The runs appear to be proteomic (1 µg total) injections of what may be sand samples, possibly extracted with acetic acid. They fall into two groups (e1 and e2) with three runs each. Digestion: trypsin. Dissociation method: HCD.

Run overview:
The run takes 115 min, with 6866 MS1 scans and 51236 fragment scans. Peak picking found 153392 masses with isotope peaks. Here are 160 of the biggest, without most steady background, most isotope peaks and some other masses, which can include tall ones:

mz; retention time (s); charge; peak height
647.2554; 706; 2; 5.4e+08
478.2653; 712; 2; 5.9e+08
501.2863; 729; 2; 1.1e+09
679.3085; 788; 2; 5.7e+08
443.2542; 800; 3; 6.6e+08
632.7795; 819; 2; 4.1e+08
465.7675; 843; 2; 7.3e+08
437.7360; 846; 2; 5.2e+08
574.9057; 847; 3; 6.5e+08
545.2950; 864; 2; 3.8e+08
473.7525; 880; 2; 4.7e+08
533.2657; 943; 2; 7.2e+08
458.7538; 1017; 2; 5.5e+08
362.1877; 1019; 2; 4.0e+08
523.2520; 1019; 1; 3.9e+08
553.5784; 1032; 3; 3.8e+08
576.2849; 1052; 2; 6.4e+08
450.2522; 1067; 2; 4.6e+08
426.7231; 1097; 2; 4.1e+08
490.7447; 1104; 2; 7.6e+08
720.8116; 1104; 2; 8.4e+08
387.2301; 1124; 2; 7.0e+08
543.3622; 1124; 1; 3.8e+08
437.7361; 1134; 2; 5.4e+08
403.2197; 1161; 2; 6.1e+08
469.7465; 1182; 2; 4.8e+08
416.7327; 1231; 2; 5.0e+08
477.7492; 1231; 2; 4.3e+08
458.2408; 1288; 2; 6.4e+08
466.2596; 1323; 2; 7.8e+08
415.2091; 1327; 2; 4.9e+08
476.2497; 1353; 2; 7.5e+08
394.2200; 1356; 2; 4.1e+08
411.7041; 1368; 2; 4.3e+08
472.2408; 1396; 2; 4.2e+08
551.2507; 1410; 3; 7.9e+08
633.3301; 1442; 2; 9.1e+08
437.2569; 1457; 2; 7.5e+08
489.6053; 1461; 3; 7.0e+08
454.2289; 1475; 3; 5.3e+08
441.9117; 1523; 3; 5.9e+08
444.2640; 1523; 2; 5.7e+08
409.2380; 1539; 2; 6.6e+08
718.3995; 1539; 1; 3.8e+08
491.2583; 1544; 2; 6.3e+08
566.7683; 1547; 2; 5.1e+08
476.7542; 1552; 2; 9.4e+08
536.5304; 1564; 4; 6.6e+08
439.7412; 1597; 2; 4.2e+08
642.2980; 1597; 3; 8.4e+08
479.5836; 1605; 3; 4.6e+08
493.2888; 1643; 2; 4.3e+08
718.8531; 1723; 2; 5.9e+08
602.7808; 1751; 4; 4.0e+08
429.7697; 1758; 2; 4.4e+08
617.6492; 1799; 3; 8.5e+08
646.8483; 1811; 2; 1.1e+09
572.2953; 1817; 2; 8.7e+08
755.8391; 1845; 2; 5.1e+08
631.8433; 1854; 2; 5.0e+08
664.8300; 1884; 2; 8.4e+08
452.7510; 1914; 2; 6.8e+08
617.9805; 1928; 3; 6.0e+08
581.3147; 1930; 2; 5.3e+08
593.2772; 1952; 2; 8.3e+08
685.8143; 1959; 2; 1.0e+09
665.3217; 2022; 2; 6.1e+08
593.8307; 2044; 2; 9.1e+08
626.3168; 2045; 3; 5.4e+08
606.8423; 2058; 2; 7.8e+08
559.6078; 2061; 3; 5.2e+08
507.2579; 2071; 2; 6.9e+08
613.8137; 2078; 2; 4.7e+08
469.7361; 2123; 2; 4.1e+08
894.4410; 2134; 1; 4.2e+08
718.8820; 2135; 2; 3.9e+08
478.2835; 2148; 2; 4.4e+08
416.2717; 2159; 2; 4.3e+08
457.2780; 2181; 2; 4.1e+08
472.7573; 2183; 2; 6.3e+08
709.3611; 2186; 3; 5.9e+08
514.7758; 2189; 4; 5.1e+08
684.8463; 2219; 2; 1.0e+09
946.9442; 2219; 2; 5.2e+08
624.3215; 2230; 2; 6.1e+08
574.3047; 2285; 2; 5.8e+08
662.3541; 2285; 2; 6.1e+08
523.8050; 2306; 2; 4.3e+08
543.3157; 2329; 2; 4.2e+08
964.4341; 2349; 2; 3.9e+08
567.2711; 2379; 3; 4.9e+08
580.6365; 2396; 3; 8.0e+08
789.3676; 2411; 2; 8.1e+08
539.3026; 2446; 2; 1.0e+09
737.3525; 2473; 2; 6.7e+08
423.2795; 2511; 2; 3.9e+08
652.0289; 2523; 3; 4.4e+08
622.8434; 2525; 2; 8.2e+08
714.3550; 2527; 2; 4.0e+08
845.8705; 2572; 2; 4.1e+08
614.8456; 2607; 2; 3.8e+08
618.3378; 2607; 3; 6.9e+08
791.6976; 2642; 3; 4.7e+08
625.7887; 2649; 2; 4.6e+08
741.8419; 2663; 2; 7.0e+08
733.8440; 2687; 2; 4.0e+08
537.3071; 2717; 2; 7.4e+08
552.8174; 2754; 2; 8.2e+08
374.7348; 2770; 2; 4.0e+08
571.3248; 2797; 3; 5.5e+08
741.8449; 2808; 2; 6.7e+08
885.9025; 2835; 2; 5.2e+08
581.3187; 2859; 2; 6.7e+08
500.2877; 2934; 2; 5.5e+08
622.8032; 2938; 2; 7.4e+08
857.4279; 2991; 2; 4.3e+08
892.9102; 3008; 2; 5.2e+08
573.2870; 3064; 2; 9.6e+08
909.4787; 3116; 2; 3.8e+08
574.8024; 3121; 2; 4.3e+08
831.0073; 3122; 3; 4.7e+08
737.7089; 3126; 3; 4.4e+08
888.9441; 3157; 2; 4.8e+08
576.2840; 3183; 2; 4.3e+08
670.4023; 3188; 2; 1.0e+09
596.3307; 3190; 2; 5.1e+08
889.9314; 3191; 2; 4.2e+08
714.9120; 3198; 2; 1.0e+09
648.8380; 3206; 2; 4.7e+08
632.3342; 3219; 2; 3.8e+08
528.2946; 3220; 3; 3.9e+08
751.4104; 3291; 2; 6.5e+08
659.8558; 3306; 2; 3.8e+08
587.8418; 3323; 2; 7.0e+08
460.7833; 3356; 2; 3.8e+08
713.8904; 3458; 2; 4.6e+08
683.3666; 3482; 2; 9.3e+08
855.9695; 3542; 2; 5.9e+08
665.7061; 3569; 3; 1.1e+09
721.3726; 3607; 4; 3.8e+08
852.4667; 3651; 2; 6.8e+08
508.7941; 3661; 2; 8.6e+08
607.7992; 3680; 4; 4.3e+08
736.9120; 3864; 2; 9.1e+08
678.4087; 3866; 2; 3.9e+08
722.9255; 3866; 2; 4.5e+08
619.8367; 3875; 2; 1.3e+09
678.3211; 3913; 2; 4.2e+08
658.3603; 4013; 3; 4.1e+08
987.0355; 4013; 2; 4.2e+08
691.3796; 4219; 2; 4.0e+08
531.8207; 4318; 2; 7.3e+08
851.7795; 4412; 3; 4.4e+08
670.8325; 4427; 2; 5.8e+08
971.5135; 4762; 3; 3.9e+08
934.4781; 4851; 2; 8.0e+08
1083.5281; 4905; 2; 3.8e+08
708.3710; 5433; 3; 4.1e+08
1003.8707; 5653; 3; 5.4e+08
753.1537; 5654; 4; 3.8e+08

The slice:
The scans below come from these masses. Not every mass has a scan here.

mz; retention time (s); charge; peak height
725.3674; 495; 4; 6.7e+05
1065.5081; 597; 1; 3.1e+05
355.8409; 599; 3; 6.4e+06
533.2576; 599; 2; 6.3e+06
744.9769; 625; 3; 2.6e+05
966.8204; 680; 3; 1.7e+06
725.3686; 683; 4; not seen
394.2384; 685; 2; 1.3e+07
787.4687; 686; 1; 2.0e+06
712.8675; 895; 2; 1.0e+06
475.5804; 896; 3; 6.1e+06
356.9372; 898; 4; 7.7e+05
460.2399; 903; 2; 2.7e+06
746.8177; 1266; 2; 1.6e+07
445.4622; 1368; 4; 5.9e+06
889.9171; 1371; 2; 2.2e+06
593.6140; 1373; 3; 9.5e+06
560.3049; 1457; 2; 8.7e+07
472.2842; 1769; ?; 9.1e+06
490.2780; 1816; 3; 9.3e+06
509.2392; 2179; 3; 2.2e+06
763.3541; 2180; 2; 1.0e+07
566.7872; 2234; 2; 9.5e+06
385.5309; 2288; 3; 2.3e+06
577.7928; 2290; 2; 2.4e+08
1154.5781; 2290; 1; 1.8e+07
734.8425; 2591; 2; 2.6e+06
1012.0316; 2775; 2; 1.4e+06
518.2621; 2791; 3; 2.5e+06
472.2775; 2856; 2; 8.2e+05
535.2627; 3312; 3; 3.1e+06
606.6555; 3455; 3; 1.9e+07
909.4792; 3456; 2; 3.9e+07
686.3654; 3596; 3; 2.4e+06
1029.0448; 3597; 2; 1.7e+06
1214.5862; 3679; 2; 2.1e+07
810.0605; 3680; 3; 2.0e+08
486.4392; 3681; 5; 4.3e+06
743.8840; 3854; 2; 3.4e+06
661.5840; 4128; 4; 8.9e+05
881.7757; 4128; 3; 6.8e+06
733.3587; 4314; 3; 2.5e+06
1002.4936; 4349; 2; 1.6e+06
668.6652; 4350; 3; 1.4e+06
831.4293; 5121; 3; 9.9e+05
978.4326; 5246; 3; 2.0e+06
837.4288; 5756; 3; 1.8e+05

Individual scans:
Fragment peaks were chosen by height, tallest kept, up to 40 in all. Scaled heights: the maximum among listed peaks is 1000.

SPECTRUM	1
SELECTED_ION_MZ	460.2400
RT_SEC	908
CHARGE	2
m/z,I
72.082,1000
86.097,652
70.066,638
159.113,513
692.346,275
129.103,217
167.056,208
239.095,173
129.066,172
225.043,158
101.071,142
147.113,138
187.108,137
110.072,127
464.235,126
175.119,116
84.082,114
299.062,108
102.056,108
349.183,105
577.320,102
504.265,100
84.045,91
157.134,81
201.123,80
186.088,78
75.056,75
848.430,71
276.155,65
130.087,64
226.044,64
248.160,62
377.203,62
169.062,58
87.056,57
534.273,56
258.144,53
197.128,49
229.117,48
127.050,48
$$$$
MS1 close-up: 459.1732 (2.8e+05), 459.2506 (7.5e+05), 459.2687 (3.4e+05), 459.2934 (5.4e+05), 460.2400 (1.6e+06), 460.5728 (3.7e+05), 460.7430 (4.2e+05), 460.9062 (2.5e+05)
Potential peptides: {"AGVDISTEK": "high"}
Interpreted peaks: y(1) = 147.113 | y(2) = 276.155 | y(3) = 377.203 | y(4) = 464.235 | y(5) = 577.320 | y(6) = 692.346 | y(8) = 848.430 | b(2) = 129.066 | y(1)-H2O = 129.103 | y(1)-NH3 = 130.087 | y(2)-H2O = 258.144 | a(2) = 101.071 | internal-IS = 201.123 | internal-DI = 229.117 | Imm-V = 72.082 | Imm-E-H2O = 84.045 | Imm-K-NH3 = 84.082 | Imm-L/I = 86.097 | Imm-E = 102.056

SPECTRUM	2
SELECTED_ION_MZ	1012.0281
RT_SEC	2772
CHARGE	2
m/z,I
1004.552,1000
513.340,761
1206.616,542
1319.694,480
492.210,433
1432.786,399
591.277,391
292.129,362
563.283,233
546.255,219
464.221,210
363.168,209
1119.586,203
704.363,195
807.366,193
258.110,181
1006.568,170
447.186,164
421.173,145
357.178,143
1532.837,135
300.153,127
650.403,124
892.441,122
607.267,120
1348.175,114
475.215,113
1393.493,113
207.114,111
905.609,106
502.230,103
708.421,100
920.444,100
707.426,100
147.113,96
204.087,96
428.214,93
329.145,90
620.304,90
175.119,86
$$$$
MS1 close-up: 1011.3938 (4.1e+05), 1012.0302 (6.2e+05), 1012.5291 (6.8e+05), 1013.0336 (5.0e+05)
Potential peptides: {"AYGAEVILSDPAEGHPGVIK": "medium", "AYGAEVILSDPAEGHPGIVK": "very low"}
More than one peptide fits the precursor and some of the fragments.
Interpreted peaks (best match): y(1) = 147.113 | y(5) = 513.340 | y(6) = 650.403 | y(7) = 707.426 | y(10) = 1004.552 | y(11) = 1119.586 | y(12) = 1206.616 | y(13) = 1319.694 | y(14) = 1432.786 | b(3) = 292.129 | b(4) = 363.168 | b(5) = 492.210 | b(6) = 591.277 | b(7) = 704.363 | a(2) = 207.114 | a(6) = 563.283 | internal-GAE = 258.110 | internal-GAEV = 357.178 | internal-YGAE = 421.173

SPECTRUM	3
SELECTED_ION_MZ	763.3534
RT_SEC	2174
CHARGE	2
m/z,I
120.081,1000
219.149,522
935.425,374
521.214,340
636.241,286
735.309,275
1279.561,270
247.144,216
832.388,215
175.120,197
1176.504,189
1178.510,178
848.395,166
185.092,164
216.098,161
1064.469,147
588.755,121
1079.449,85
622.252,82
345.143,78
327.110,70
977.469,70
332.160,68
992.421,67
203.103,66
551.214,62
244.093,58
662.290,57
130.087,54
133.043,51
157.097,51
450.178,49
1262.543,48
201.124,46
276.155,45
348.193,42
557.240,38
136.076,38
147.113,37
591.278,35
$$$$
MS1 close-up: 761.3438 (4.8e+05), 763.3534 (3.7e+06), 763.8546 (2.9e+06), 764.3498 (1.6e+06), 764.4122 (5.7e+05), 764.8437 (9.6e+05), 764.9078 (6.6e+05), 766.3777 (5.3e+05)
Potential peptides: {"FVTNESLVDAC[Carbamidomethyl]DR": "high"}
Interpreted peaks: y(1) = 175.120 | y(3) = 450.178 | y(4) = 521.214 | y(5) = 636.241 | y(6) = 735.309 | y(7) = 848.395 | y(8) = 935.425 | y(9) = 1064.469 | y(10) = 1178.510 | y(11) = 1279.561 | b(2) = 247.144 | b(3) = 348.193 | b(5) = 591.278 | y(11)-NH3 = 1262.543 | a(2) = 219.149 | internal-VT = 201.124 | internal-TN = 216.098 | internal-NE = 244.093 | internal-TNE = 345.143 | Imm-F = 120.081 | Imm-C(cam) = 133.043
Probably mixed in: TTFPSC[Carbamidomethyl]PLAC[Carbamidomethyl]DEK (2+, m/z 763.34): y(1) = 147.113 | b(2) = 203.103 | y(2) = 276.155 | y(4) = 551.214 | y(5) = 622.252 | y(7) = 832.388 | y(8) = 992.421 | y(9) = 1079.449 | y(10) = 1176.504

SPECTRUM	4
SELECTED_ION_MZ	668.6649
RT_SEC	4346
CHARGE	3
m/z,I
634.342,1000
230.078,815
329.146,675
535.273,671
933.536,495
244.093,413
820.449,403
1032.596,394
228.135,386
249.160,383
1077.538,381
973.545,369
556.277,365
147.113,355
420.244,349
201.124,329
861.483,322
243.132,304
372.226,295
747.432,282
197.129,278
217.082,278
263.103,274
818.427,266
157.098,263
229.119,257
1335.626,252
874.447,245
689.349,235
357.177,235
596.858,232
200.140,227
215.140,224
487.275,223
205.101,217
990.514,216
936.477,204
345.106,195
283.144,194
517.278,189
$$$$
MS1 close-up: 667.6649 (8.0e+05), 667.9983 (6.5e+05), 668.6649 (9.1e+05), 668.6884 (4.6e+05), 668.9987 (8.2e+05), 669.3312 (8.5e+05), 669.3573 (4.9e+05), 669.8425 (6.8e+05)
Potential peptides: {"NDVAGVLEESENLVDSSVK": "high"}
Interpreted peaks: y(1) = 147.113 | y(4) = 420.244 | y(5) = 535.273 | y(6) = 634.342 | y(7) = 747.432 | y(9) = 990.514 | y(10) = 1077.538 | y(12) = 1335.626 | b(2) = 230.078 | b(3) = 329.146 | b(6) = 556.277 | y(18)-H2O++ = 936.477 | internal-GV = 157.098 | internal-NL-CO = 200.140 | internal-LE-CO = 215.140 | internal-ES = 217.082 | internal-NL = 228.135 | internal-LE = 243.132 | internal-EN = 244.093 | internal-ENL = 357.177

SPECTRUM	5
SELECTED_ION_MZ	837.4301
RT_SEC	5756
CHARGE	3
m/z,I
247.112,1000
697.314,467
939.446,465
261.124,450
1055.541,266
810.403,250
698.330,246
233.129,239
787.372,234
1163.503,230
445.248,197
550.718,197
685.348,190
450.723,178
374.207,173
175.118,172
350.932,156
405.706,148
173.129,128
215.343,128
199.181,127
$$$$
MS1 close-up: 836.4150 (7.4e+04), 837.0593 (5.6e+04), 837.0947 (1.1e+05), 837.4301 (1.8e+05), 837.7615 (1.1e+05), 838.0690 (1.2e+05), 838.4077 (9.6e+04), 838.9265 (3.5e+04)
Potential peptides: {"HESTEILEIGMTIQEIDYFLK via the M+1 peak": "fairly high"}
Interpreted peaks: y(5) = 685.348 | y(8) = 1055.541 | b(6) = 697.314 | b(7) = 810.403 | b(7)++ = 405.706 | b(8) = 939.446

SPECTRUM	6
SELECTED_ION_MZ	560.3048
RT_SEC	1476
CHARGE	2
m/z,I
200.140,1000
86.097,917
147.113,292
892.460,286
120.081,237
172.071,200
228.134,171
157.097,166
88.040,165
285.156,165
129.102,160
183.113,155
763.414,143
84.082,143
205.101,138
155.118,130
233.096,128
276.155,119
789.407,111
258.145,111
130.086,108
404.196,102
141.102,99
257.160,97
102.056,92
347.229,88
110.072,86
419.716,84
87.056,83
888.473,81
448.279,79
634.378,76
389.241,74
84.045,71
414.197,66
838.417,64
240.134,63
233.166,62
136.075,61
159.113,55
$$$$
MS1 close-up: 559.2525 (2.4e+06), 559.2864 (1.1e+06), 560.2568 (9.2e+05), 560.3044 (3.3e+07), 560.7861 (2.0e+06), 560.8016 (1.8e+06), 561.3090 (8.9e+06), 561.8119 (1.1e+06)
Potential peptides: {"NIEESVTTVK": "fairly high"}
Interpreted peaks: y(1) = 147.113 | y(3) = 347.229 | y(4) = 448.279 | y(6) = 634.378 | y(7) = 763.414 | y(8) = 892.460 | b(2) = 228.134 | y(1)-H2O = 129.102 | y(1)-NH3 = 130.086 | a(1) = 87.056 | a(2) = 200.140 | Imm-E-H2O = 84.045 | Imm-K-NH3 = 84.082 | Imm-L/I = 86.097 | Imm-E = 102.056

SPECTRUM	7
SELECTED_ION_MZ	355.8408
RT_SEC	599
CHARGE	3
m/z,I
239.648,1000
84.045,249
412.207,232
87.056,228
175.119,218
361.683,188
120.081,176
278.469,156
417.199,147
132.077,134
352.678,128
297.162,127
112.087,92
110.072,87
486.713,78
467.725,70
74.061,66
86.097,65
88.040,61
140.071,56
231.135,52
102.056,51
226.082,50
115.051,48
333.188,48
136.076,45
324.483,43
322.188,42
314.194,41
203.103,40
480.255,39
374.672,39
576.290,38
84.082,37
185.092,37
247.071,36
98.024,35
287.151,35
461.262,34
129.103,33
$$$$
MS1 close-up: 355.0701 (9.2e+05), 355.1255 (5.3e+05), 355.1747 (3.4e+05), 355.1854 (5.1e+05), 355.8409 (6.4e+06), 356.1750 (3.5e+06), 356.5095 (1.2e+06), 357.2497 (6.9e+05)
Potential peptides: {"NQTEDFRR": "high"}
Interpreted peaks: y(1) = 175.119 | y(3)++ = 239.648 | y(4)++ = 297.162 | y(5)++ = 361.683 | y(6)++ = 412.207 | y(2)-NH3 = 314.194 | y(3)-NH3 = 461.262 | y(3)-NH3++ = 231.135 | y(4)-NH3 = 576.290 | y(5)-H2O++ = 352.678 | y(7)-NH3++ = 467.725 | b(2)-NH3 = 226.082 | a(1) = 87.056 | Imm-T = 74.061 | Imm-E-H2O = 84.045 | Imm-D = 88.040 | Imm-E = 102.056 | Imm-R-NH3 = 112.087 | Imm-F = 120.081

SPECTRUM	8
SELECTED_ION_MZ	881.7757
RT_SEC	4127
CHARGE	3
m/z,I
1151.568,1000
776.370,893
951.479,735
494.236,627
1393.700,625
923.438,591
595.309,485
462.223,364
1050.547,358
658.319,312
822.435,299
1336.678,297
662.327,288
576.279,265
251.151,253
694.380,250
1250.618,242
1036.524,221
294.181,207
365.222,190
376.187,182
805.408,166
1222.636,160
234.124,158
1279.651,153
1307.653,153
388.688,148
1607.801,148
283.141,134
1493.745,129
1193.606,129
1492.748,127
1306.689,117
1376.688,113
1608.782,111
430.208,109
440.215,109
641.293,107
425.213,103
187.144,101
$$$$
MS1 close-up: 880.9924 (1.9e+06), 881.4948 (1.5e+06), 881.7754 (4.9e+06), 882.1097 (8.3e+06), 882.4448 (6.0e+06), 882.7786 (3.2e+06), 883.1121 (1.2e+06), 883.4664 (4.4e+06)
Potential peptides: {"LHGGEPANFLDVGGGATVEQVTEAFK": "high"}
Interpreted peaks: y(2) = 294.181 | y(3) = 365.222 | y(5) = 595.309 | y(6) = 694.380 | y(7) = 822.435 | y(8) = 951.479 | y(9) = 1050.547 | y(11) = 1222.636 | y(12) = 1279.651 | y(13) = 1336.678 | y(14) = 1393.700 | y(16) = 1607.801 | b(2) = 251.151 | b(5) = 494.236 | b(7) = 662.327 | b(8) = 776.370 | b(8)++ = 388.688 | b(9) = 923.438 | b(9)++ = 462.223 | b(10) = 1036.524 | b(11)++ = 576.279 | b(12) = 1250.618 | y(7)-NH3 = 805.408 | internal-PAN = 283.141 | internal-FLD = 376.187 | internal-PANF = 430.208 | internal-PANFLD = 658.319

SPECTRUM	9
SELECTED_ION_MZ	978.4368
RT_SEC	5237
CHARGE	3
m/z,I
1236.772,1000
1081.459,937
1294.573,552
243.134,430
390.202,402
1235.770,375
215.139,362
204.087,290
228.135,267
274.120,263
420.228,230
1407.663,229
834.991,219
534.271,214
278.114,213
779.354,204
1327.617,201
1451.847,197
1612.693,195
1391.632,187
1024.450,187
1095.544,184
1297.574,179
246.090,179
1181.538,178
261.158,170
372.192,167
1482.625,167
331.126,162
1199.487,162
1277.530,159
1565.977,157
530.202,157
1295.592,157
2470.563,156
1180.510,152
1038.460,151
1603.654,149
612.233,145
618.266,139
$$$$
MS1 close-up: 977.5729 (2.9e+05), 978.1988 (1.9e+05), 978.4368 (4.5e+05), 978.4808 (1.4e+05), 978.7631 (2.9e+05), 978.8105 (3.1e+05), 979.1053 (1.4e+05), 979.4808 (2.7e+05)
Potential peptides: {"DWGNGVDEEFYNVLNVGNMNMNC[Carbamidomethyl]LK via the M+1 peak": "fairly high"}
Interpreted peaks: y(3) = 420.228 | y(4) = 534.271 | y(6) = 779.354 | y(9) = 1081.459 | y(11) = 1294.573 | y(12) = 1407.663 | b(5) = 530.202 | a(2) = 274.120

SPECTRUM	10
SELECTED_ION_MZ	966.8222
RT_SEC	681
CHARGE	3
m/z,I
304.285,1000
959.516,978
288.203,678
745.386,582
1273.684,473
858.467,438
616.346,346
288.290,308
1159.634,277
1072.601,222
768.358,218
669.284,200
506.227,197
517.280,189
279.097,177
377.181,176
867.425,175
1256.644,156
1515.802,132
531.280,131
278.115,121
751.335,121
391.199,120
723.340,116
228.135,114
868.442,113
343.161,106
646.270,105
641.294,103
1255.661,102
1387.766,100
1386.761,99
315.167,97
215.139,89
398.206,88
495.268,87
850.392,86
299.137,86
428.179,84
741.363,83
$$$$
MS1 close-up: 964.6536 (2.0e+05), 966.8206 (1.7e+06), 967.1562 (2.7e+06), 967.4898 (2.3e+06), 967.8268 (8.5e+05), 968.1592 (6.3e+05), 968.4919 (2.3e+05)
Potential peptides: {"YDINYVVSQTEAEINSLTIEVNDLR": "high"}
Interpreted peaks: y(2) = 288.203 | y(4) = 517.280 | y(5) = 616.346 | y(6) = 745.386 | y(7) = 858.467 | y(8) = 959.516 | y(9) = 1072.601 | y(10) = 1159.634 | y(11) = 1273.684 | y(12) = 1386.761 | y(13) = 1515.802 | b(2) = 279.097 | b(4) = 506.227 | b(5) = 669.284 | b(6) = 768.358 | b(7) = 867.425 | y(11)-H2O = 1255.661 | y(11)-NH3 = 1256.644 | b(6)-NH3 = 751.335 | b(7)-NH3 = 850.392 | a(5) = 641.294 | internal-LT = 215.139 | internal-IN = 228.135 | internal-NY = 278.115 | internal-VSQ = 315.167 | internal-DIN = 343.161 | internal-NYV = 377.181 | internal-INY = 391.199 | y(12) isotope = 1387.766

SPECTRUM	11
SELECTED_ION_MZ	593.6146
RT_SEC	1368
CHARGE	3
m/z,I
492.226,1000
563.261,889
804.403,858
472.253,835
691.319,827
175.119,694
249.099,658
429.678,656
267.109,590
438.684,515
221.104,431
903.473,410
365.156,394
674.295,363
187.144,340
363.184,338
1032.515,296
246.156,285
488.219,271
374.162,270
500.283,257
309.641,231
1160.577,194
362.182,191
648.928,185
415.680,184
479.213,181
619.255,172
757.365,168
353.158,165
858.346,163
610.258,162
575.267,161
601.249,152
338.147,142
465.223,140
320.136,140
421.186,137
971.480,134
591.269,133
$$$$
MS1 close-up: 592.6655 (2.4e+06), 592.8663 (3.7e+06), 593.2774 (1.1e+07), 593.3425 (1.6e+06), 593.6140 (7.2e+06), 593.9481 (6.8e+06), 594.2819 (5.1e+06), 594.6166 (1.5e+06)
Potential peptides: {"EHASGHQEVLQAAMDR": "high"}
Interpreted peaks: y(1) = 175.119 | y(3) = 421.186 | y(4) = 492.226 | y(5) = 563.261 | y(6) = 691.319 | y(7) = 804.403 | y(8) = 903.473 | y(9) = 1032.515 | y(10) = 1160.577 | b(2) = 267.109 | b(3) = 338.147 | b(6) = 619.255 | b(7)++ = 374.162 | b(8)++ = 438.684 | b(9)++ = 488.219 | y(6)-NH3 = 674.295 | b(2)-H2O = 249.099 | b(3)-H2O = 320.136 | b(6)-H2O = 601.249 | b(7)-H2O++ = 365.156 | b(8)-H2O = 858.346 | b(8)-H2O++ = 429.678 | b(9)-H2O++ = 479.213 | internal-HASG = 353.158

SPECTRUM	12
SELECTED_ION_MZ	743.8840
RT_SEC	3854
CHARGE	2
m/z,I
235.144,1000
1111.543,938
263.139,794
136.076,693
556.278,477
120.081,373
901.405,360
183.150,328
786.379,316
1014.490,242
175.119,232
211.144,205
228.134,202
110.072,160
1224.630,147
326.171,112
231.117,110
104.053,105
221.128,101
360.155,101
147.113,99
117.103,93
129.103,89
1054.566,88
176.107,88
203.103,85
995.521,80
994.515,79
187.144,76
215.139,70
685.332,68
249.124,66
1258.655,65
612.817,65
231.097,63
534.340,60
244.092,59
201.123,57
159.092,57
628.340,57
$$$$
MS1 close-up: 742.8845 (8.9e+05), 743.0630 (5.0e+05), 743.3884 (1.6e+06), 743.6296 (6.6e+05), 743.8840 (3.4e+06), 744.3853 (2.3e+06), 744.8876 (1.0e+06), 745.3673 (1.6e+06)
Potential peptides: {"YVLPLDTEAFYR": "high"}
Interpreted peaks: y(1) = 175.119 | y(5) = 685.332 | y(6) = 786.379 | y(7) = 901.405 | y(8) = 1014.490 | y(9) = 1111.543 | y(10) = 1224.630 | y(10)++ = 612.817 | b(2) = 263.139 | a(2) = 235.144 | internal-LP-CO = 183.150 | internal-TE-CO = 203.103 | internal-LP = 211.144 | internal-TE = 231.097 | internal-PLD = 326.171 | Imm-F = 120.081 | Imm-Y = 136.076

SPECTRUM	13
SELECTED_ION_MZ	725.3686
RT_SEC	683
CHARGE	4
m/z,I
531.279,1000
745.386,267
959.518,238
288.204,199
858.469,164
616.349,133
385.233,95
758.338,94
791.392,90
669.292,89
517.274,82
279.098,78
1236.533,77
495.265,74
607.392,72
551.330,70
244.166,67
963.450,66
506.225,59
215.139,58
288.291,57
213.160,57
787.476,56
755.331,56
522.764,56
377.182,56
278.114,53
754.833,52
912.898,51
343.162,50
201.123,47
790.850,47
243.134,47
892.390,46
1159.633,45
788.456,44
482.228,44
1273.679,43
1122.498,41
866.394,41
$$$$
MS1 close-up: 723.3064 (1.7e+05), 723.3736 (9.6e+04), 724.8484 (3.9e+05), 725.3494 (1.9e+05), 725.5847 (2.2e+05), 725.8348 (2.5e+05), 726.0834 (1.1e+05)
Same neutral mass as scan 10, in a different charge state and at about the same time. Shared peaks include that scan's y(2), y(4), y(5), y(6), y(7), y(8), y(10) and y(11).
Potential peptides: {"YDINYVVSQTEAEINSLTIEVNDLR": "fairly high"}
Interpreted peaks: y(2) = 288.204 | y(4) = 517.274 | y(5) = 616.349 | y(6) = 745.386 | y(7) = 858.469 | y(8) = 959.518 | y(10) = 1159.633 | y(11) = 1273.679 | b(2) = 279.098 | b(4) = 506.225 | b(5) = 669.292 | internal-DIN = 343.162 | internal-NYV = 377.182

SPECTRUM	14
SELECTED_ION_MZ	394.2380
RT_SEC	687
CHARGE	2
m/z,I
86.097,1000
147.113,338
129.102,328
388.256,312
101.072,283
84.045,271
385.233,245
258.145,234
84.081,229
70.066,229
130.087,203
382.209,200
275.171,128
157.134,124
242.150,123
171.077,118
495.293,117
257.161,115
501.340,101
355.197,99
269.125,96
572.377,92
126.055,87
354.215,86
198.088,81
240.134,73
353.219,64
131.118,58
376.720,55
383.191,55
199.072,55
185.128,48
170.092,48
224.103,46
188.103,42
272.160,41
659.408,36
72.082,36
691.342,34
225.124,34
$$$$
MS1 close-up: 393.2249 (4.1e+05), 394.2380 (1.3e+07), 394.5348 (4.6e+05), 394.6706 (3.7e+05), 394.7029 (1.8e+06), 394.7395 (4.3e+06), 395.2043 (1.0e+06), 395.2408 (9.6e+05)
Potential peptides: {"QSAILQK": "high"}
Interpreted peaks: y(1) = 147.113 | y(2) = 275.171 | y(3) = 388.256 | y(4) = 501.340 | y(5) = 572.377 | y(6) = 659.408 | y(1)-H2O = 129.102 | y(1)-NH3 = 130.087 | y(2)-H2O = 257.161 | y(2)-NH3 = 258.145 | b(2)-H2O = 198.088 | b(2)-NH3 = 199.072 | b(3)-H2O = 269.125 | b(4)-H2O = 382.209 | b(4)-NH3 = 383.191 | b(5)-H2O = 495.293 | a(1) = 101.072 | a(2) = 188.103 | parent-H2O++ = 385.233 | internal-AI-CO = 157.134 | internal-AI = 185.128 | internal-LQ = 242.150 | internal-SAI = 272.160 | Imm-Q-NH3 = 84.045 | Imm-K-NH3 = 84.081 | Imm-L/I = 86.097

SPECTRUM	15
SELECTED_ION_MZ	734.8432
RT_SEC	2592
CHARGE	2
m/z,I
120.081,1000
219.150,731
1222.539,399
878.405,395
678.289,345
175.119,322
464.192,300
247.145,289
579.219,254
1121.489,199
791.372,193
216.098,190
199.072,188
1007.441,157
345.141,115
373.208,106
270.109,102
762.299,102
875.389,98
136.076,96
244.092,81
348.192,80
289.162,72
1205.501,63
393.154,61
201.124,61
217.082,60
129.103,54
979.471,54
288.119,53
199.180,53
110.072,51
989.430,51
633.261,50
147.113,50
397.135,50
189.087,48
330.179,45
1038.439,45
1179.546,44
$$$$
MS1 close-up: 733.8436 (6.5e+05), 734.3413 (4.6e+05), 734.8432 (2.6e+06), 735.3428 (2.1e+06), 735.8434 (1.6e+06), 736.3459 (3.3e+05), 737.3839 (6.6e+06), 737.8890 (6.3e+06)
Compared with scan 3, this peptide measures about 57.02 Da lighter. The peaks in common include scan 3's b(2), b(3) and y(1). Moved by the same mass: that scan's y(3) to 393.154, y(4) to 464.192, y(5) to 579.219, y(6) to 678.289, y(7) to 791.372.
Potential peptides: {"FVTNESLVDACDR": "high"}
Interpreted peaks: y(1) = 175.119 | y(3) = 393.154 | y(4) = 464.192 | y(5) = 579.219 | y(6) = 678.289 | y(7) = 791.372 | y(8) = 878.405 | y(9) = 1007.441 | y(10) = 1121.489 | y(11) = 1222.539 | b(2) = 247.145 | b(3) = 348.192 | b(11) = 1179.546 | y(9)-H2O = 989.430 | y(11)-NH3 = 1205.501 | b(3)-H2O = 330.179 | a(2) = 219.150 | internal-ES-CO = 189.087 | internal-ES-H2O = 199.072 | internal-VT = 201.124 | internal-TN = 216.098 | internal-ES = 217.082 | internal-NE = 244.092 | internal-TNE = 345.141 | Imm-F = 120.081

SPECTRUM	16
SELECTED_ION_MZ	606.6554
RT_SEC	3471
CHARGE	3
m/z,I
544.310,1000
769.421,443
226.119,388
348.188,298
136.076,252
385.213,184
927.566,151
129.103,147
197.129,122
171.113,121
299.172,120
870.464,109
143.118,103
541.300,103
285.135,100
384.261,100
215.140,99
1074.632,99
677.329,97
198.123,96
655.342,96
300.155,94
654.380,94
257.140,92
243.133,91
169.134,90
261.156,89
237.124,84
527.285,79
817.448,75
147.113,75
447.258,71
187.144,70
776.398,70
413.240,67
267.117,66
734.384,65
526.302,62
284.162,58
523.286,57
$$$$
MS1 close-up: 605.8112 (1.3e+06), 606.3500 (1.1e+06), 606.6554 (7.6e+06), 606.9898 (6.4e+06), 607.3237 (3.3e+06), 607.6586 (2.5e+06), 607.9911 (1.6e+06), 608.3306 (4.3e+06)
Potential peptides: {"AGLGIEIYMTPQPVSNK": "high"}
Interpreted peaks: y(1) = 147.113 | y(2) = 261.156 | y(3) = 348.188 | y(4) = 447.258 | y(5) = 544.310 | y(7) = 769.421 | y(7)++ = 385.213 | y(8) = 870.464 | b(4) = 299.172 | b(6) = 541.300 | b(7) = 654.380 | b(8) = 817.448 | y(1)-H2O = 129.103 | y(5)-H2O = 526.302 | y(5)-NH3 = 527.285 | y(6)-NH3 = 655.342 | b(6)-H2O = 523.286 | internal-GL-CO = 143.118 | internal-PV-CO = 169.134 | internal-GL = 171.113 | internal-PV = 197.129 | internal-PQ-CO = 198.123 | internal-IE-CO = 215.140 | internal-PQ = 226.119 | internal-IE = 243.133 | internal-PVS = 284.162 | internal-GIE = 300.155 | internal-LGIE = 413.240 | Imm-Y = 136.076

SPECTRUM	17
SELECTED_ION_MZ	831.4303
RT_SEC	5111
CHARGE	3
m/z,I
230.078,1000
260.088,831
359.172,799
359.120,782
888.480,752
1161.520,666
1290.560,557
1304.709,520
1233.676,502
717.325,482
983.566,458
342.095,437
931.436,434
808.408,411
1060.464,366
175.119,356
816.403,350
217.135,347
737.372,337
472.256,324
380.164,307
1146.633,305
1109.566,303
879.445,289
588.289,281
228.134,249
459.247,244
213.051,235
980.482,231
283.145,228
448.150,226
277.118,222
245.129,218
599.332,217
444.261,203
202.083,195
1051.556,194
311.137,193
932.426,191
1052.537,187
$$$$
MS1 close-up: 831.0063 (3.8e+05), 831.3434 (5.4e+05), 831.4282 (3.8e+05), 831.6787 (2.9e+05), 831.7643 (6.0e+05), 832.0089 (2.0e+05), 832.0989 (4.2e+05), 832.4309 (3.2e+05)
Potential peptides: {"SGDMGLGVPFNLASYGLLTHMIAK": "fairly high"}
Interpreted peaks: y(5) = 599.332 | y(9) = 983.566 | y(10) = 1146.633 | y(11) = 1233.676 | y(12) = 1304.709 | y(16)++ = 888.480 | b(3) = 260.088 | b(5) = 448.150 | b(8) = 717.325 | y(4)-H2O = 444.261 | internal-GLG = 228.134 | internal-PFN = 359.172 | internal-PFNL = 472.256

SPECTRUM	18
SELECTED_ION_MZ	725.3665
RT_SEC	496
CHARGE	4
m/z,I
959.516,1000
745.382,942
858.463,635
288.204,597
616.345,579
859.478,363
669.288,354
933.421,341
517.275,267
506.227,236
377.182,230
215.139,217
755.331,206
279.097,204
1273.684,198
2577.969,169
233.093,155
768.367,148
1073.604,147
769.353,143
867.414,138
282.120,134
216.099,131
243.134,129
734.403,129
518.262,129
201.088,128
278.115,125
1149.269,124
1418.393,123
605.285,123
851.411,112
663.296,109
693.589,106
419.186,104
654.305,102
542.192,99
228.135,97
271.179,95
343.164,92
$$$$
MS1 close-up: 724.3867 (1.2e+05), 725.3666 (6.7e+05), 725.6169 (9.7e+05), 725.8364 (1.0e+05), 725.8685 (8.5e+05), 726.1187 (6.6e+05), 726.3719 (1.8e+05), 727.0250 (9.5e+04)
Same neutral mass as scan 10, in a different charge state, but 3 min earlier. Recurring here: that scan's b(7), y(2), y(4), y(5), y(6), y(7), y(8) and y(11).
Potential peptides: {"YDINYVVSQTEAEINSLTIEVNDLR": "high"}
Interpreted peaks: y(2) = 288.204 | y(4) = 517.275 | y(5) = 616.345 | y(6) = 745.382 | y(7) = 858.463 | y(8) = 959.516 | y(11) = 1273.684 | b(2) = 279.097 | b(4) = 506.227 | b(5) = 669.288 | b(6) = 768.367 | b(7) = 867.414 | y(2)-NH3 = 271.179 | internal-EA = 201.088 | internal-LT = 215.139 | internal-SQ = 216.099 | internal-IN = 228.135 | internal-EI = 243.134 | internal-NY = 278.115 | internal-DIN = 343.164 | internal-NYV = 377.182

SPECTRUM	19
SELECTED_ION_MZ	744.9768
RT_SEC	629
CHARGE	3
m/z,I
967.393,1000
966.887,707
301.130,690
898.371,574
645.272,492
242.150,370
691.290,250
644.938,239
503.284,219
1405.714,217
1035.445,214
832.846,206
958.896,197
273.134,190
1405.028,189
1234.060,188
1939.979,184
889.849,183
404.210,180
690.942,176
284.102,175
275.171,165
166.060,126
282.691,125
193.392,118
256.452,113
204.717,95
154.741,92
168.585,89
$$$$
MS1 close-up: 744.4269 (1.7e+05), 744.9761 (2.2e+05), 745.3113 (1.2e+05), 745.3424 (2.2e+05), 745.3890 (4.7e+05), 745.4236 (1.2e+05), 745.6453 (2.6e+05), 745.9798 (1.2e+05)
Potential peptides: {"YHHMQDRDDMQSEQQER": "fairly high"}
Interpreted peaks: y(8) = 1035.445 | y(13)++ = 832.846 | y(14)++ = 898.371 | y(15)++ = 966.887 | y(15)+++ = 644.938 | b(2) = 301.130 | y(14)-NH3++ = 889.849 | a(2) = 273.134 | y(15)+++ isotope = 645.272 | y(15)++ isotope = 967.393

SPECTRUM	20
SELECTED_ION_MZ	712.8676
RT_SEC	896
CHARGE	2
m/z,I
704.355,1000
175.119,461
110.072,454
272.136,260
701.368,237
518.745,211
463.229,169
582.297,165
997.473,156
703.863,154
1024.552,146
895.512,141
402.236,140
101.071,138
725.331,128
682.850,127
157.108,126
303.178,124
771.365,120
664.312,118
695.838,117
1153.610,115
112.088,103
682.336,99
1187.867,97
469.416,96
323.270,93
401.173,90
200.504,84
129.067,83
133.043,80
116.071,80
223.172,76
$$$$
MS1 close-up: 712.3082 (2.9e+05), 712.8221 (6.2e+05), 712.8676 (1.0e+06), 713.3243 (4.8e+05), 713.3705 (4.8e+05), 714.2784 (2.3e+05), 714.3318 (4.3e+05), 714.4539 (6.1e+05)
Potential peptides: {"RDEELQHQLTR": "high"}
Interpreted peaks: y(1) = 175.119 | y(7) = 895.512 | y(8) = 1024.552 | b(2) = 272.136 | b(6) = 771.365 | b(8)++ = 518.745 | y(1)-H2O = 157.108 | parent-H2O++ = 703.863 | parent-NH3++ = 704.355 | Imm-Q = 101.071 | Imm-H = 110.072 | Imm-R-NH3 = 112.088

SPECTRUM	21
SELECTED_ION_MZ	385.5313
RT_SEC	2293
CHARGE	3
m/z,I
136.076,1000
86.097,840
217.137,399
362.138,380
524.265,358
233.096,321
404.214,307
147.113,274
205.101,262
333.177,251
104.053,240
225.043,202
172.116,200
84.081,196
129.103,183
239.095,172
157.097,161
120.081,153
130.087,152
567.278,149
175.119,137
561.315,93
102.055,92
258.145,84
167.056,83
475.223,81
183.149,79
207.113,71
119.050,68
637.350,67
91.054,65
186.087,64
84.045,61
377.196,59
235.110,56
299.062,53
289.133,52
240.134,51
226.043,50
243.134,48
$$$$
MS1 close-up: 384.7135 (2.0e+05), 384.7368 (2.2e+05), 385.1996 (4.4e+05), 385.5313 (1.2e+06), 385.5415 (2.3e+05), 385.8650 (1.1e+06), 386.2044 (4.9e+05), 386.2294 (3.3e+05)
Potential peptides: {"TMELIYAGEK": "high"}
Interpreted peaks: y(1) = 147.113 | y(3) = 333.177 | y(4) = 404.214 | y(5) = 567.278 | b(2) = 233.096 | b(3) = 362.138 | b(4) = 475.223 | y(1)-H2O = 129.103 | y(1)-NH3 = 130.087 | y(2)-H2O = 258.145 | a(2) = 205.101 | internal-YA-CO = 207.113 | internal-YA = 235.110 | internal-EL = 243.134 | Imm-E-H2O = 84.045 | Imm-K-NH3 = 84.081 | Imm-L/I = 86.097 | Imm-E = 102.055 | Imm-M = 104.053 | Imm-Y = 136.076

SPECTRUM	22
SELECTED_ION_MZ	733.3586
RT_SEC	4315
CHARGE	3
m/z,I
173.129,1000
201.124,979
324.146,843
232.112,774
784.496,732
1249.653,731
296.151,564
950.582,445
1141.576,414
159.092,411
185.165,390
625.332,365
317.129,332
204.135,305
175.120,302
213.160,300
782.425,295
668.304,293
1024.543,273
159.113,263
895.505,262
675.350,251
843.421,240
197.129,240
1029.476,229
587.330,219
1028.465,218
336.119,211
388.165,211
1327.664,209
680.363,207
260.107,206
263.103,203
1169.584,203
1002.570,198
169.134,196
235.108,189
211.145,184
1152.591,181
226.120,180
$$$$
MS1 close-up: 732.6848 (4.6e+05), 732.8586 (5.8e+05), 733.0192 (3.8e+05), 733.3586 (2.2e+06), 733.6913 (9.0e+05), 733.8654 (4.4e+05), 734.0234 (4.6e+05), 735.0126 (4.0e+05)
Potential peptides: {"C[Carbamidomethyl]VGAIGDFEPQELDELLHR": "high"}
Interpreted peaks: y(1) = 175.120 | y(6) = 782.425 | y(7) = 895.505 | y(8) = 1024.543 | y(9) = 1152.591 | y(10) = 1249.653 | y(10)++ = 625.332 | b(2) = 260.107 | b(3) = 317.129 | b(4) = 388.165 | b(10)-H2O = 1028.465 | a(2) = 232.112 | b(10)-H2O isotope = 1029.476

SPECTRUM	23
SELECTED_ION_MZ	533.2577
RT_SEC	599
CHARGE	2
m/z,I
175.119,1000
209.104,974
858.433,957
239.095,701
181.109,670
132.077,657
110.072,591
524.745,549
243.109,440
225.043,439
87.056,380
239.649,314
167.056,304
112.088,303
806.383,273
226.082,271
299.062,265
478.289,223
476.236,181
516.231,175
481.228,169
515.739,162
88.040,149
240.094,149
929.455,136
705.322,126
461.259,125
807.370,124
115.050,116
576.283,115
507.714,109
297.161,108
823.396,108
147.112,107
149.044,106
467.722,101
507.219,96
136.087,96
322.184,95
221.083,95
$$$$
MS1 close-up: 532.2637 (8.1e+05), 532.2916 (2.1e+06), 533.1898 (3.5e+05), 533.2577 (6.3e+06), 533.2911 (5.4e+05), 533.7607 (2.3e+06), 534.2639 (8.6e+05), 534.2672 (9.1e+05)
Potential peptides: {"NQTEDFRR": "high"}
Interpreted peaks: y(1) = 175.119 | y(3) = 478.289 | y(4)++ = 297.161 | y(7)++ = 476.236 | b(2) = 243.109 | y(3)-NH3 = 461.259 | y(6)-NH3 = 806.383 | y(7)-NH3++ = 467.722 | b(2)-NH3 = 226.082 | a(1) = 87.056 | parent-NH3++ = 524.745 | Imm-D = 88.040 | Imm-R-NH3 = 112.088

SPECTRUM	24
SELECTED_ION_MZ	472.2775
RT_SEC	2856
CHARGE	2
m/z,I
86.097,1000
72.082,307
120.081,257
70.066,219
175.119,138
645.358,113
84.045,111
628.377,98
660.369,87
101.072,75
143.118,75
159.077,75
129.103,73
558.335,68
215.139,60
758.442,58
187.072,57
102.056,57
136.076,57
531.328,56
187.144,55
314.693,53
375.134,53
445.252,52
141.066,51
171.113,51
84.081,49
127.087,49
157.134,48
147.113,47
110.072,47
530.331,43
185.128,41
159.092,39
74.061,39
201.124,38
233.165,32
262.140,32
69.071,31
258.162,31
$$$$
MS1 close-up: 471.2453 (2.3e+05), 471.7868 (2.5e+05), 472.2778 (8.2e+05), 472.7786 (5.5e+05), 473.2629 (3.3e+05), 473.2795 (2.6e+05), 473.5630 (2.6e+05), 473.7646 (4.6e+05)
Potential peptides: {"KAAREAAAR": "low"}
Interpreted peaks: y(1) = 175.119 | Imm-E-H2O = 84.045 | Imm-K-NH3 = 84.081 | Imm-E = 102.056

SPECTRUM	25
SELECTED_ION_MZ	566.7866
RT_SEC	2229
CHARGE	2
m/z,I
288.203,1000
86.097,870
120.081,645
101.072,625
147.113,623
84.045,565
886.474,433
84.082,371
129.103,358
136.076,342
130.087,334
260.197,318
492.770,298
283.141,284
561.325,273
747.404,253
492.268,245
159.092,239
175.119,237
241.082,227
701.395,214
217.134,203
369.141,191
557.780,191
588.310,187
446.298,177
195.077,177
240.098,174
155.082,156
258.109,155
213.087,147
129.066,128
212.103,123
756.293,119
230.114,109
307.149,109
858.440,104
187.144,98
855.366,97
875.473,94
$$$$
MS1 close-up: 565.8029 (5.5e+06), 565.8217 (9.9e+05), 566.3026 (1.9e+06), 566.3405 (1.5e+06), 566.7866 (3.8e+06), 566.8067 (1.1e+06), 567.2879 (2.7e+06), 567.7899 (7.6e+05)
Potential peptides: {"QEQWDSVIK": "high"}
Interpreted peaks: y(1) = 147.113 | y(2) = 260.197 | y(4) = 446.298 | y(5) = 561.325 | y(6) = 747.404 | b(2) = 258.109 | y(1)-H2O = 129.103 | y(1)-NH3 = 130.087 | y(7)-NH3 = 858.440 | b(2)-H2O = 240.098 | b(2)-NH3 = 241.082 | b(3)-NH3 = 369.141 | b(6)-H2O = 756.293 | b(7)-H2O = 855.366 | a(1) = 101.072 | a(2) = 230.114 | parent-H2O++ = 557.780 | Imm-E-H2O = 84.045 | Imm-K-NH3 = 84.082 | Imm-L/I = 86.097 | Imm-W = 159.092

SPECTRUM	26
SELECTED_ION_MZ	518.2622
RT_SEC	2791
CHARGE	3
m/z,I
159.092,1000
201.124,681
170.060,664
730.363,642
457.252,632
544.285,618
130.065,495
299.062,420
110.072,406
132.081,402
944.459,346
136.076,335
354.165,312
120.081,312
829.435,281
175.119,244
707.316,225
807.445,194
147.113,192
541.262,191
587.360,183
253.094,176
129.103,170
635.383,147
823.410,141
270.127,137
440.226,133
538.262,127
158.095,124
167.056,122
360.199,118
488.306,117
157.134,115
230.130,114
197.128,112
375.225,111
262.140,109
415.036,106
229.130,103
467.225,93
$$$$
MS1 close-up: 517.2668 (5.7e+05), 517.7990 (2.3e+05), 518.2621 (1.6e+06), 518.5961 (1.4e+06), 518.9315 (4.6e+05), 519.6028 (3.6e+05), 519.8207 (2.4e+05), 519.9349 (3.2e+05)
Potential peptides: {"WALTHDVWSPNAR": "high"}
Interpreted peaks: y(1) = 175.119 | y(3) = 360.199 | y(4) = 457.252 | y(4)++ = 229.130 | y(5) = 544.285 | y(6) = 730.363 | y(7) = 829.435 | y(8) = 944.459 | y(9)++ = 541.262 | b(7) = 823.410 | y(1)-NH3 = 158.095 | y(4)-NH3 = 440.226 | a(2) = 230.130 | internal-HD = 253.094 | internal-LTHD = 467.225 | Imm-H = 110.072 | Imm-W = 159.092

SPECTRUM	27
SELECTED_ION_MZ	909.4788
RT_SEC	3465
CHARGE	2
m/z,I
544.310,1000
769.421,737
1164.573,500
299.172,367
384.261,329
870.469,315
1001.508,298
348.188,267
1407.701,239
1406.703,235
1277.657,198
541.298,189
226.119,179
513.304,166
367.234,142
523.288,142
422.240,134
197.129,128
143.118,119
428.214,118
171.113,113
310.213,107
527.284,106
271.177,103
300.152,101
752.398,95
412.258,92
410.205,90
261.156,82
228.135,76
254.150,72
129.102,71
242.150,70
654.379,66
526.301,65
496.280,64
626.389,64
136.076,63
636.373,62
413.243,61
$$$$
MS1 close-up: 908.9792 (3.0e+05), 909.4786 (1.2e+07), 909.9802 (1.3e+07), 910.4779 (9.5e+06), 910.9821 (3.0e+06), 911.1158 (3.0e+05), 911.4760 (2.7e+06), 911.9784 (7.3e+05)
Same neutral mass as scan 16, in a different charge state and at about the same time. Shared peaks include scan 16's b(4), b(6), b(7), y(2), y(3), y(5), y(7) and y(8).
Potential peptides: {"AGLGIEIYMTPQPVSNK": "high"}
Interpreted peaks: y(2) = 261.156 | y(3) = 348.188 | y(5) = 544.310 | y(7) = 769.421 | y(8) = 870.469 | y(9) = 1001.508 | y(10) = 1164.573 | y(11) = 1277.657 | y(12) = 1406.703 | b(3) = 242.150 | b(4) = 299.172 | b(5) = 412.258 | b(6) = 541.298 | b(7) = 654.379 | y(1)-H2O = 129.102 | y(5)-H2O = 526.301 | y(5)-NH3 = 527.284 | y(7)-NH3 = 752.398 | b(6)-H2O = 523.288 | b(7)-H2O = 636.373 | a(4) = 271.177 | a(5) = 384.261 | a(6) = 513.304 | a(7) = 626.389 | internal-GL-CO = 143.118 | internal-GL = 171.113 | internal-PV = 197.129 | internal-PQ = 226.119 | internal-GLG = 228.135 | internal-LGIE = 413.243 | internal-PQPV = 422.240 | Imm-Y = 136.076 | y(12) isotope = 1407.701

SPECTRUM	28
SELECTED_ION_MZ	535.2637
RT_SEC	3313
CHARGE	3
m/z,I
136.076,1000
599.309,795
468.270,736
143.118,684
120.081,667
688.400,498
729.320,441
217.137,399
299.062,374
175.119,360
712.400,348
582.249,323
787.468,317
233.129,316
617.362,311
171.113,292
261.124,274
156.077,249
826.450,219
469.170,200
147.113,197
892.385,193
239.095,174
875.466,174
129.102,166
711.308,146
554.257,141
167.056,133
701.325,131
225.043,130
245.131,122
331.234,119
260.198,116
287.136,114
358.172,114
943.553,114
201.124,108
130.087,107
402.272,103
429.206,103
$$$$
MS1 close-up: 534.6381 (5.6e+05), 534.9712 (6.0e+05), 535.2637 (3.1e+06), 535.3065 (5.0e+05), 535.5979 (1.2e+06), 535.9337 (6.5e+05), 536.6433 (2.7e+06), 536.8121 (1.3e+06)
Potential peptides: {"HTDDLFYLMGVHR": "high"}
Interpreted peaks: y(1) = 175.119 | y(4) = 468.270 | y(5) = 599.309 | y(6) = 712.400 | y(7) = 875.466 | b(4) = 469.170 | b(5) = 582.249 | b(6) = 729.320 | b(7) = 892.385 | b(6)-H2O = 711.308 | a(5) = 554.257 | a(6) = 701.325 | internal-LM-CO = 217.137 | internal-LM = 245.131 | Imm-F = 120.081 | Imm-Y = 136.076
Probably mixed in: GLSATDLGVVASQAALK (3+, m/z 534.30): y(1) = 147.113 | b(2) = 171.113 | y(2) = 260.198 | y(3) = 331.234 | y(4) = 402.272 | y(6) = 617.362 | y(7) = 688.400 | y(8) = 787.468 | y(10) = 943.553

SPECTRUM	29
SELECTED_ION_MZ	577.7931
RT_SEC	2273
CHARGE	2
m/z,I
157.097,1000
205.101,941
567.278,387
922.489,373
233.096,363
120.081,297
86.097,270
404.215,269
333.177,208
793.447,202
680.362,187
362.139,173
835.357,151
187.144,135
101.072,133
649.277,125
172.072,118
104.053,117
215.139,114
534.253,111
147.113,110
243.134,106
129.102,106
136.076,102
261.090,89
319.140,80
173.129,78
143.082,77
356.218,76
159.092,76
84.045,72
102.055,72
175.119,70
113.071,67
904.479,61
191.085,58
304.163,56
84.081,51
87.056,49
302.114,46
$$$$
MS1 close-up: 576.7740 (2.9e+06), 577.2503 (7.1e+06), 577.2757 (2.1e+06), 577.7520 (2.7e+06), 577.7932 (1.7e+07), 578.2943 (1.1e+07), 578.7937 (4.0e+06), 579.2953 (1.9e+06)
Same neutral mass as scan 21, in a different charge state and at about the same time. Recurring here: scan 21's b(2), b(3), y(1), y(3), y(4) and y(5).
Potential peptides: {"TMELIYAGEK": "high"}
Interpreted peaks: y(1) = 147.113 | y(3) = 333.177 | y(4) = 404.215 | y(5) = 567.278 | y(6) = 680.362 | y(7) = 793.447 | y(8) = 922.489 | b(2) = 233.096 | b(3) = 362.139 | y(1)-H2O = 129.102 | y(8)-H2O = 904.479 | a(2) = 205.101 | internal-EL-CO = 215.139 | internal-EL = 243.134 | internal-ME = 261.090 | internal-ELI = 356.218 | Imm-E-H2O = 84.045 | Imm-K-NH3 = 84.081 | Imm-L/I = 86.097 | Imm-E = 102.055 | Imm-M = 104.053 | Imm-Y = 136.076

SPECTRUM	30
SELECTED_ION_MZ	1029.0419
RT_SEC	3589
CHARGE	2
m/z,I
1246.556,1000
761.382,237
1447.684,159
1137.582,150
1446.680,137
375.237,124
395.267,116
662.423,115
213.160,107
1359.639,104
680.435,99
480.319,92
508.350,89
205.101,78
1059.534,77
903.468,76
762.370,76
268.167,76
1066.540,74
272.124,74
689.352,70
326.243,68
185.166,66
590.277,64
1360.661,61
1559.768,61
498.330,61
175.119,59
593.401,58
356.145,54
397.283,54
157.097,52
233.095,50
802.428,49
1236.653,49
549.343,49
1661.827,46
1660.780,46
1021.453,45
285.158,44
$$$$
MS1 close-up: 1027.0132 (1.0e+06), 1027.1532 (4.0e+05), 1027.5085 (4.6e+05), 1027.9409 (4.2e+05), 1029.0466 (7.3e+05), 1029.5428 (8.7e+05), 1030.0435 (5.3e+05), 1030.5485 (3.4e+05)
Potential peptides: {"VLLATLSIPEGSDSPSDLSR": "high"}
Interpreted peaks: y(1) = 175.119 | y(3) = 375.237 | y(7) = 761.382 | y(12) = 1246.556 | y(13) = 1359.639 | y(14) = 1446.680 | y(15) = 1559.768 | b(2) = 213.160 | b(3) = 326.243 | b(4) = 397.283 | b(5) = 498.330 | b(5)-H2O = 480.319 | b(6)-H2O = 593.401 | b(7)-H2O = 680.435 | a(2) = 185.166 | internal-SPS = 272.124 | y(14) isotope = 1447.684
Probably mixed in: TMEGDC[Carbamidomethyl]EVAYTIVQEGEK (2+, m/z 1029.96): b(2) = 233.095 | y(5) = 590.277 | y(6) = 689.352 | y(7) = 802.428 | y(9) = 1066.540 | y(10) = 1137.582 | y(11) = 1236.653

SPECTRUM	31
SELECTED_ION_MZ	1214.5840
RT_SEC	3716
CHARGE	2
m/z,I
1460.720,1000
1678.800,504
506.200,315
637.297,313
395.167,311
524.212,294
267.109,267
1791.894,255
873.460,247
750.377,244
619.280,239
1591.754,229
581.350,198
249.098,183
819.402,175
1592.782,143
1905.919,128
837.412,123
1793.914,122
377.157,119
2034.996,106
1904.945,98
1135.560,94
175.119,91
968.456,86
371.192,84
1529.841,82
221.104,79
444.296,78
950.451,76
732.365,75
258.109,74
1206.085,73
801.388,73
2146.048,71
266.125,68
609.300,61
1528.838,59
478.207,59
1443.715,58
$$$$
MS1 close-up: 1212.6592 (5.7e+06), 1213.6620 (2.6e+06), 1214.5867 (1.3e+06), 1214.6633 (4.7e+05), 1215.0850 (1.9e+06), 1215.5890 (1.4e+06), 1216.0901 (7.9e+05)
Potential peptides: {"EHQELLSMPVEFDYEHGLVR": "high"}
Interpreted peaks: y(1) = 175.119 | y(4) = 444.296 | y(5) = 581.350 | y(7) = 873.460 | y(9) = 1135.560 | y(12) = 1460.720 | y(13) = 1591.754 | y(14) = 1678.800 | y(15) = 1791.894 | y(16) = 1904.945 | b(2) = 267.109 | b(3) = 395.167 | b(4) = 524.212 | b(5) = 637.297 | b(6) = 750.377 | b(7) = 837.412 | b(8) = 968.456 | y(12)-NH3 = 1443.715 | b(2)-H2O = 249.098 | b(3)-H2O = 377.157 | b(4)-H2O = 506.200 | b(5)-H2O = 619.280 | b(6)-H2O = 732.365 | b(7)-H2O = 819.402 | b(8)-H2O = 950.451 | a(5) = 609.300 | parent-NH3++ = 1206.085 | internal-QE = 258.109 | internal-HQ = 266.125 | internal-QEL = 371.192

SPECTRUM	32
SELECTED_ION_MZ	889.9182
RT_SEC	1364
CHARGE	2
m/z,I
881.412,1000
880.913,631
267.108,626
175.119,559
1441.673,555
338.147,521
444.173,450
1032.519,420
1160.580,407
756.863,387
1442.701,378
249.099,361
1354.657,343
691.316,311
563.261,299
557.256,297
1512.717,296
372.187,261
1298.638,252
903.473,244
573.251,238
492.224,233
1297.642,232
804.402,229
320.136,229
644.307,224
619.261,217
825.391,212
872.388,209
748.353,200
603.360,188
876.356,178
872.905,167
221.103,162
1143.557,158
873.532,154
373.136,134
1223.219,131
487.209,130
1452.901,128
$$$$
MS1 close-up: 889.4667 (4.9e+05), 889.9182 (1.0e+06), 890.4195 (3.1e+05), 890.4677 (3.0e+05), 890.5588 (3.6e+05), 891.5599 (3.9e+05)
The same neutral mass as scan 11, in a different charge state and at about the same time. The peaks in common include scan 11's y(1), y(4), y(5), y(6), y(7), y(8), y(9) and y(10).
Potential peptides: {"EHASGHQEVLQAAMDR": "high"}
Interpreted peaks: y(1) = 175.119 | y(4) = 492.224 | y(5) = 563.261 | y(6) = 691.316 | y(7) = 804.402 | y(8) = 903.473 | y(9) = 1032.519 | y(10) = 1160.580 | y(11) = 1297.642 | y(12) = 1354.657 | y(13) = 1441.673 | y(14) = 1512.717 | y(14)++ = 756.863 | y(15)++ = 825.391 | b(2) = 267.108 | b(3) = 338.147 | b(6) = 619.261 | b(8) = 876.356 | b(12)++ = 644.307 | y(10)-NH3 = 1143.557 | y(14)-NH3++ = 748.353 | b(2)-H2O = 249.099 | b(3)-H2O = 320.136 | parent-H2O++ = 880.913 | parent-NH3++ = 881.412 | y(11) isotope = 1298.638

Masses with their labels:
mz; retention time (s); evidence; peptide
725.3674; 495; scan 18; YDINYVVSQTEAEINSLTIEVNDLR
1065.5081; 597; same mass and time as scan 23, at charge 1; NQTEDFRR
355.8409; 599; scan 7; NQTEDFRR
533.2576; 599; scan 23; NQTEDFRR
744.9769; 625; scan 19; YHHMQDRDDMQSEQQER
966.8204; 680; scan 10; YDINYVVSQTEAEINSLTIEVNDLR
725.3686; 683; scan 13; YDINYVVSQTEAEINSLTIEVNDLR
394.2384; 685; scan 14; QSAILQK
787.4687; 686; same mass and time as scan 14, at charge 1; QSAILQK
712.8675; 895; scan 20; RDEELQHQLTR
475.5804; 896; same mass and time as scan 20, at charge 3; RDEELQHQLTR
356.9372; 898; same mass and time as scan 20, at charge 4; RDEELQHQLTR
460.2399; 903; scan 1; AGVDISTEK
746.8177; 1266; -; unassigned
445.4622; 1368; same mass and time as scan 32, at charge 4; EHASGHQEVLQAAMDR
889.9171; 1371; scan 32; EHASGHQEVLQAAMDR
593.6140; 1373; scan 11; EHASGHQEVLQAAMDR
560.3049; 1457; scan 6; NIEESVTTVK
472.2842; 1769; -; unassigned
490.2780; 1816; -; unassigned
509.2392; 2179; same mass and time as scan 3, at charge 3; FVTNESLVDAC[Carbamidomethyl]DR
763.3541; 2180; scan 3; FVTNESLVDAC[Carbamidomethyl]DR
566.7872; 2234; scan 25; QEQWDSVIK
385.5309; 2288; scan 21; TMELIYAGEK
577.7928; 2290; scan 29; TMELIYAGEK
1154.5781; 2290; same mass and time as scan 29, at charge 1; TMELIYAGEK
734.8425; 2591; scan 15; FVTNESLVDACDR
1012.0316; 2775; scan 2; AYGAEVILSDPAEGHPGVIK (uncertain)
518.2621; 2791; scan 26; WALTHDVWSPNAR
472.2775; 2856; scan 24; KAAREAAAR (uncertain)
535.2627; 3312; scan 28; HTDDLFYLMGVHR
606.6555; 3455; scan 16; AGLGIEIYMTPQPVSNK
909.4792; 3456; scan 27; AGLGIEIYMTPQPVSNK
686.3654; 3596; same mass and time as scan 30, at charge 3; VLLATLSIPEGSDSPSDLSR
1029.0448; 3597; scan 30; VLLATLSIPEGSDSPSDLSR
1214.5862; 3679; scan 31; EHQELLSMPVEFDYEHGLVR
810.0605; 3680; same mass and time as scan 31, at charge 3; EHQELLSMPVEFDYEHGLVR
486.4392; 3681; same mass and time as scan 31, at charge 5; EHQELLSMPVEFDYEHGLVR
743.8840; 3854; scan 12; YVLPLDTEAFYR
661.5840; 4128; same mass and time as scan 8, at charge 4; LHGGEPANFLDVGGGATVEQVTEAFK
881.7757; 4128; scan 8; LHGGEPANFLDVGGGATVEQVTEAFK
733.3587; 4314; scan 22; C[Carbamidomethyl]VGAIGDFEPQELDELLHR
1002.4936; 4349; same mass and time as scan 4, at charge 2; NDVAGVLEESENLVDSSVK
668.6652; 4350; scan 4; NDVAGVLEESENLVDSSVK
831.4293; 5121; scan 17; SGDMGLGVPFNLASYGLLTHMIAK
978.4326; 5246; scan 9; DWGNGVDEEFYNVLNVGNMNMNC[Carbamidomethyl]LK via the M+1 peak
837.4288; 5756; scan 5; HESTEILEIGMTIQEIDYFLK via the M+1 peak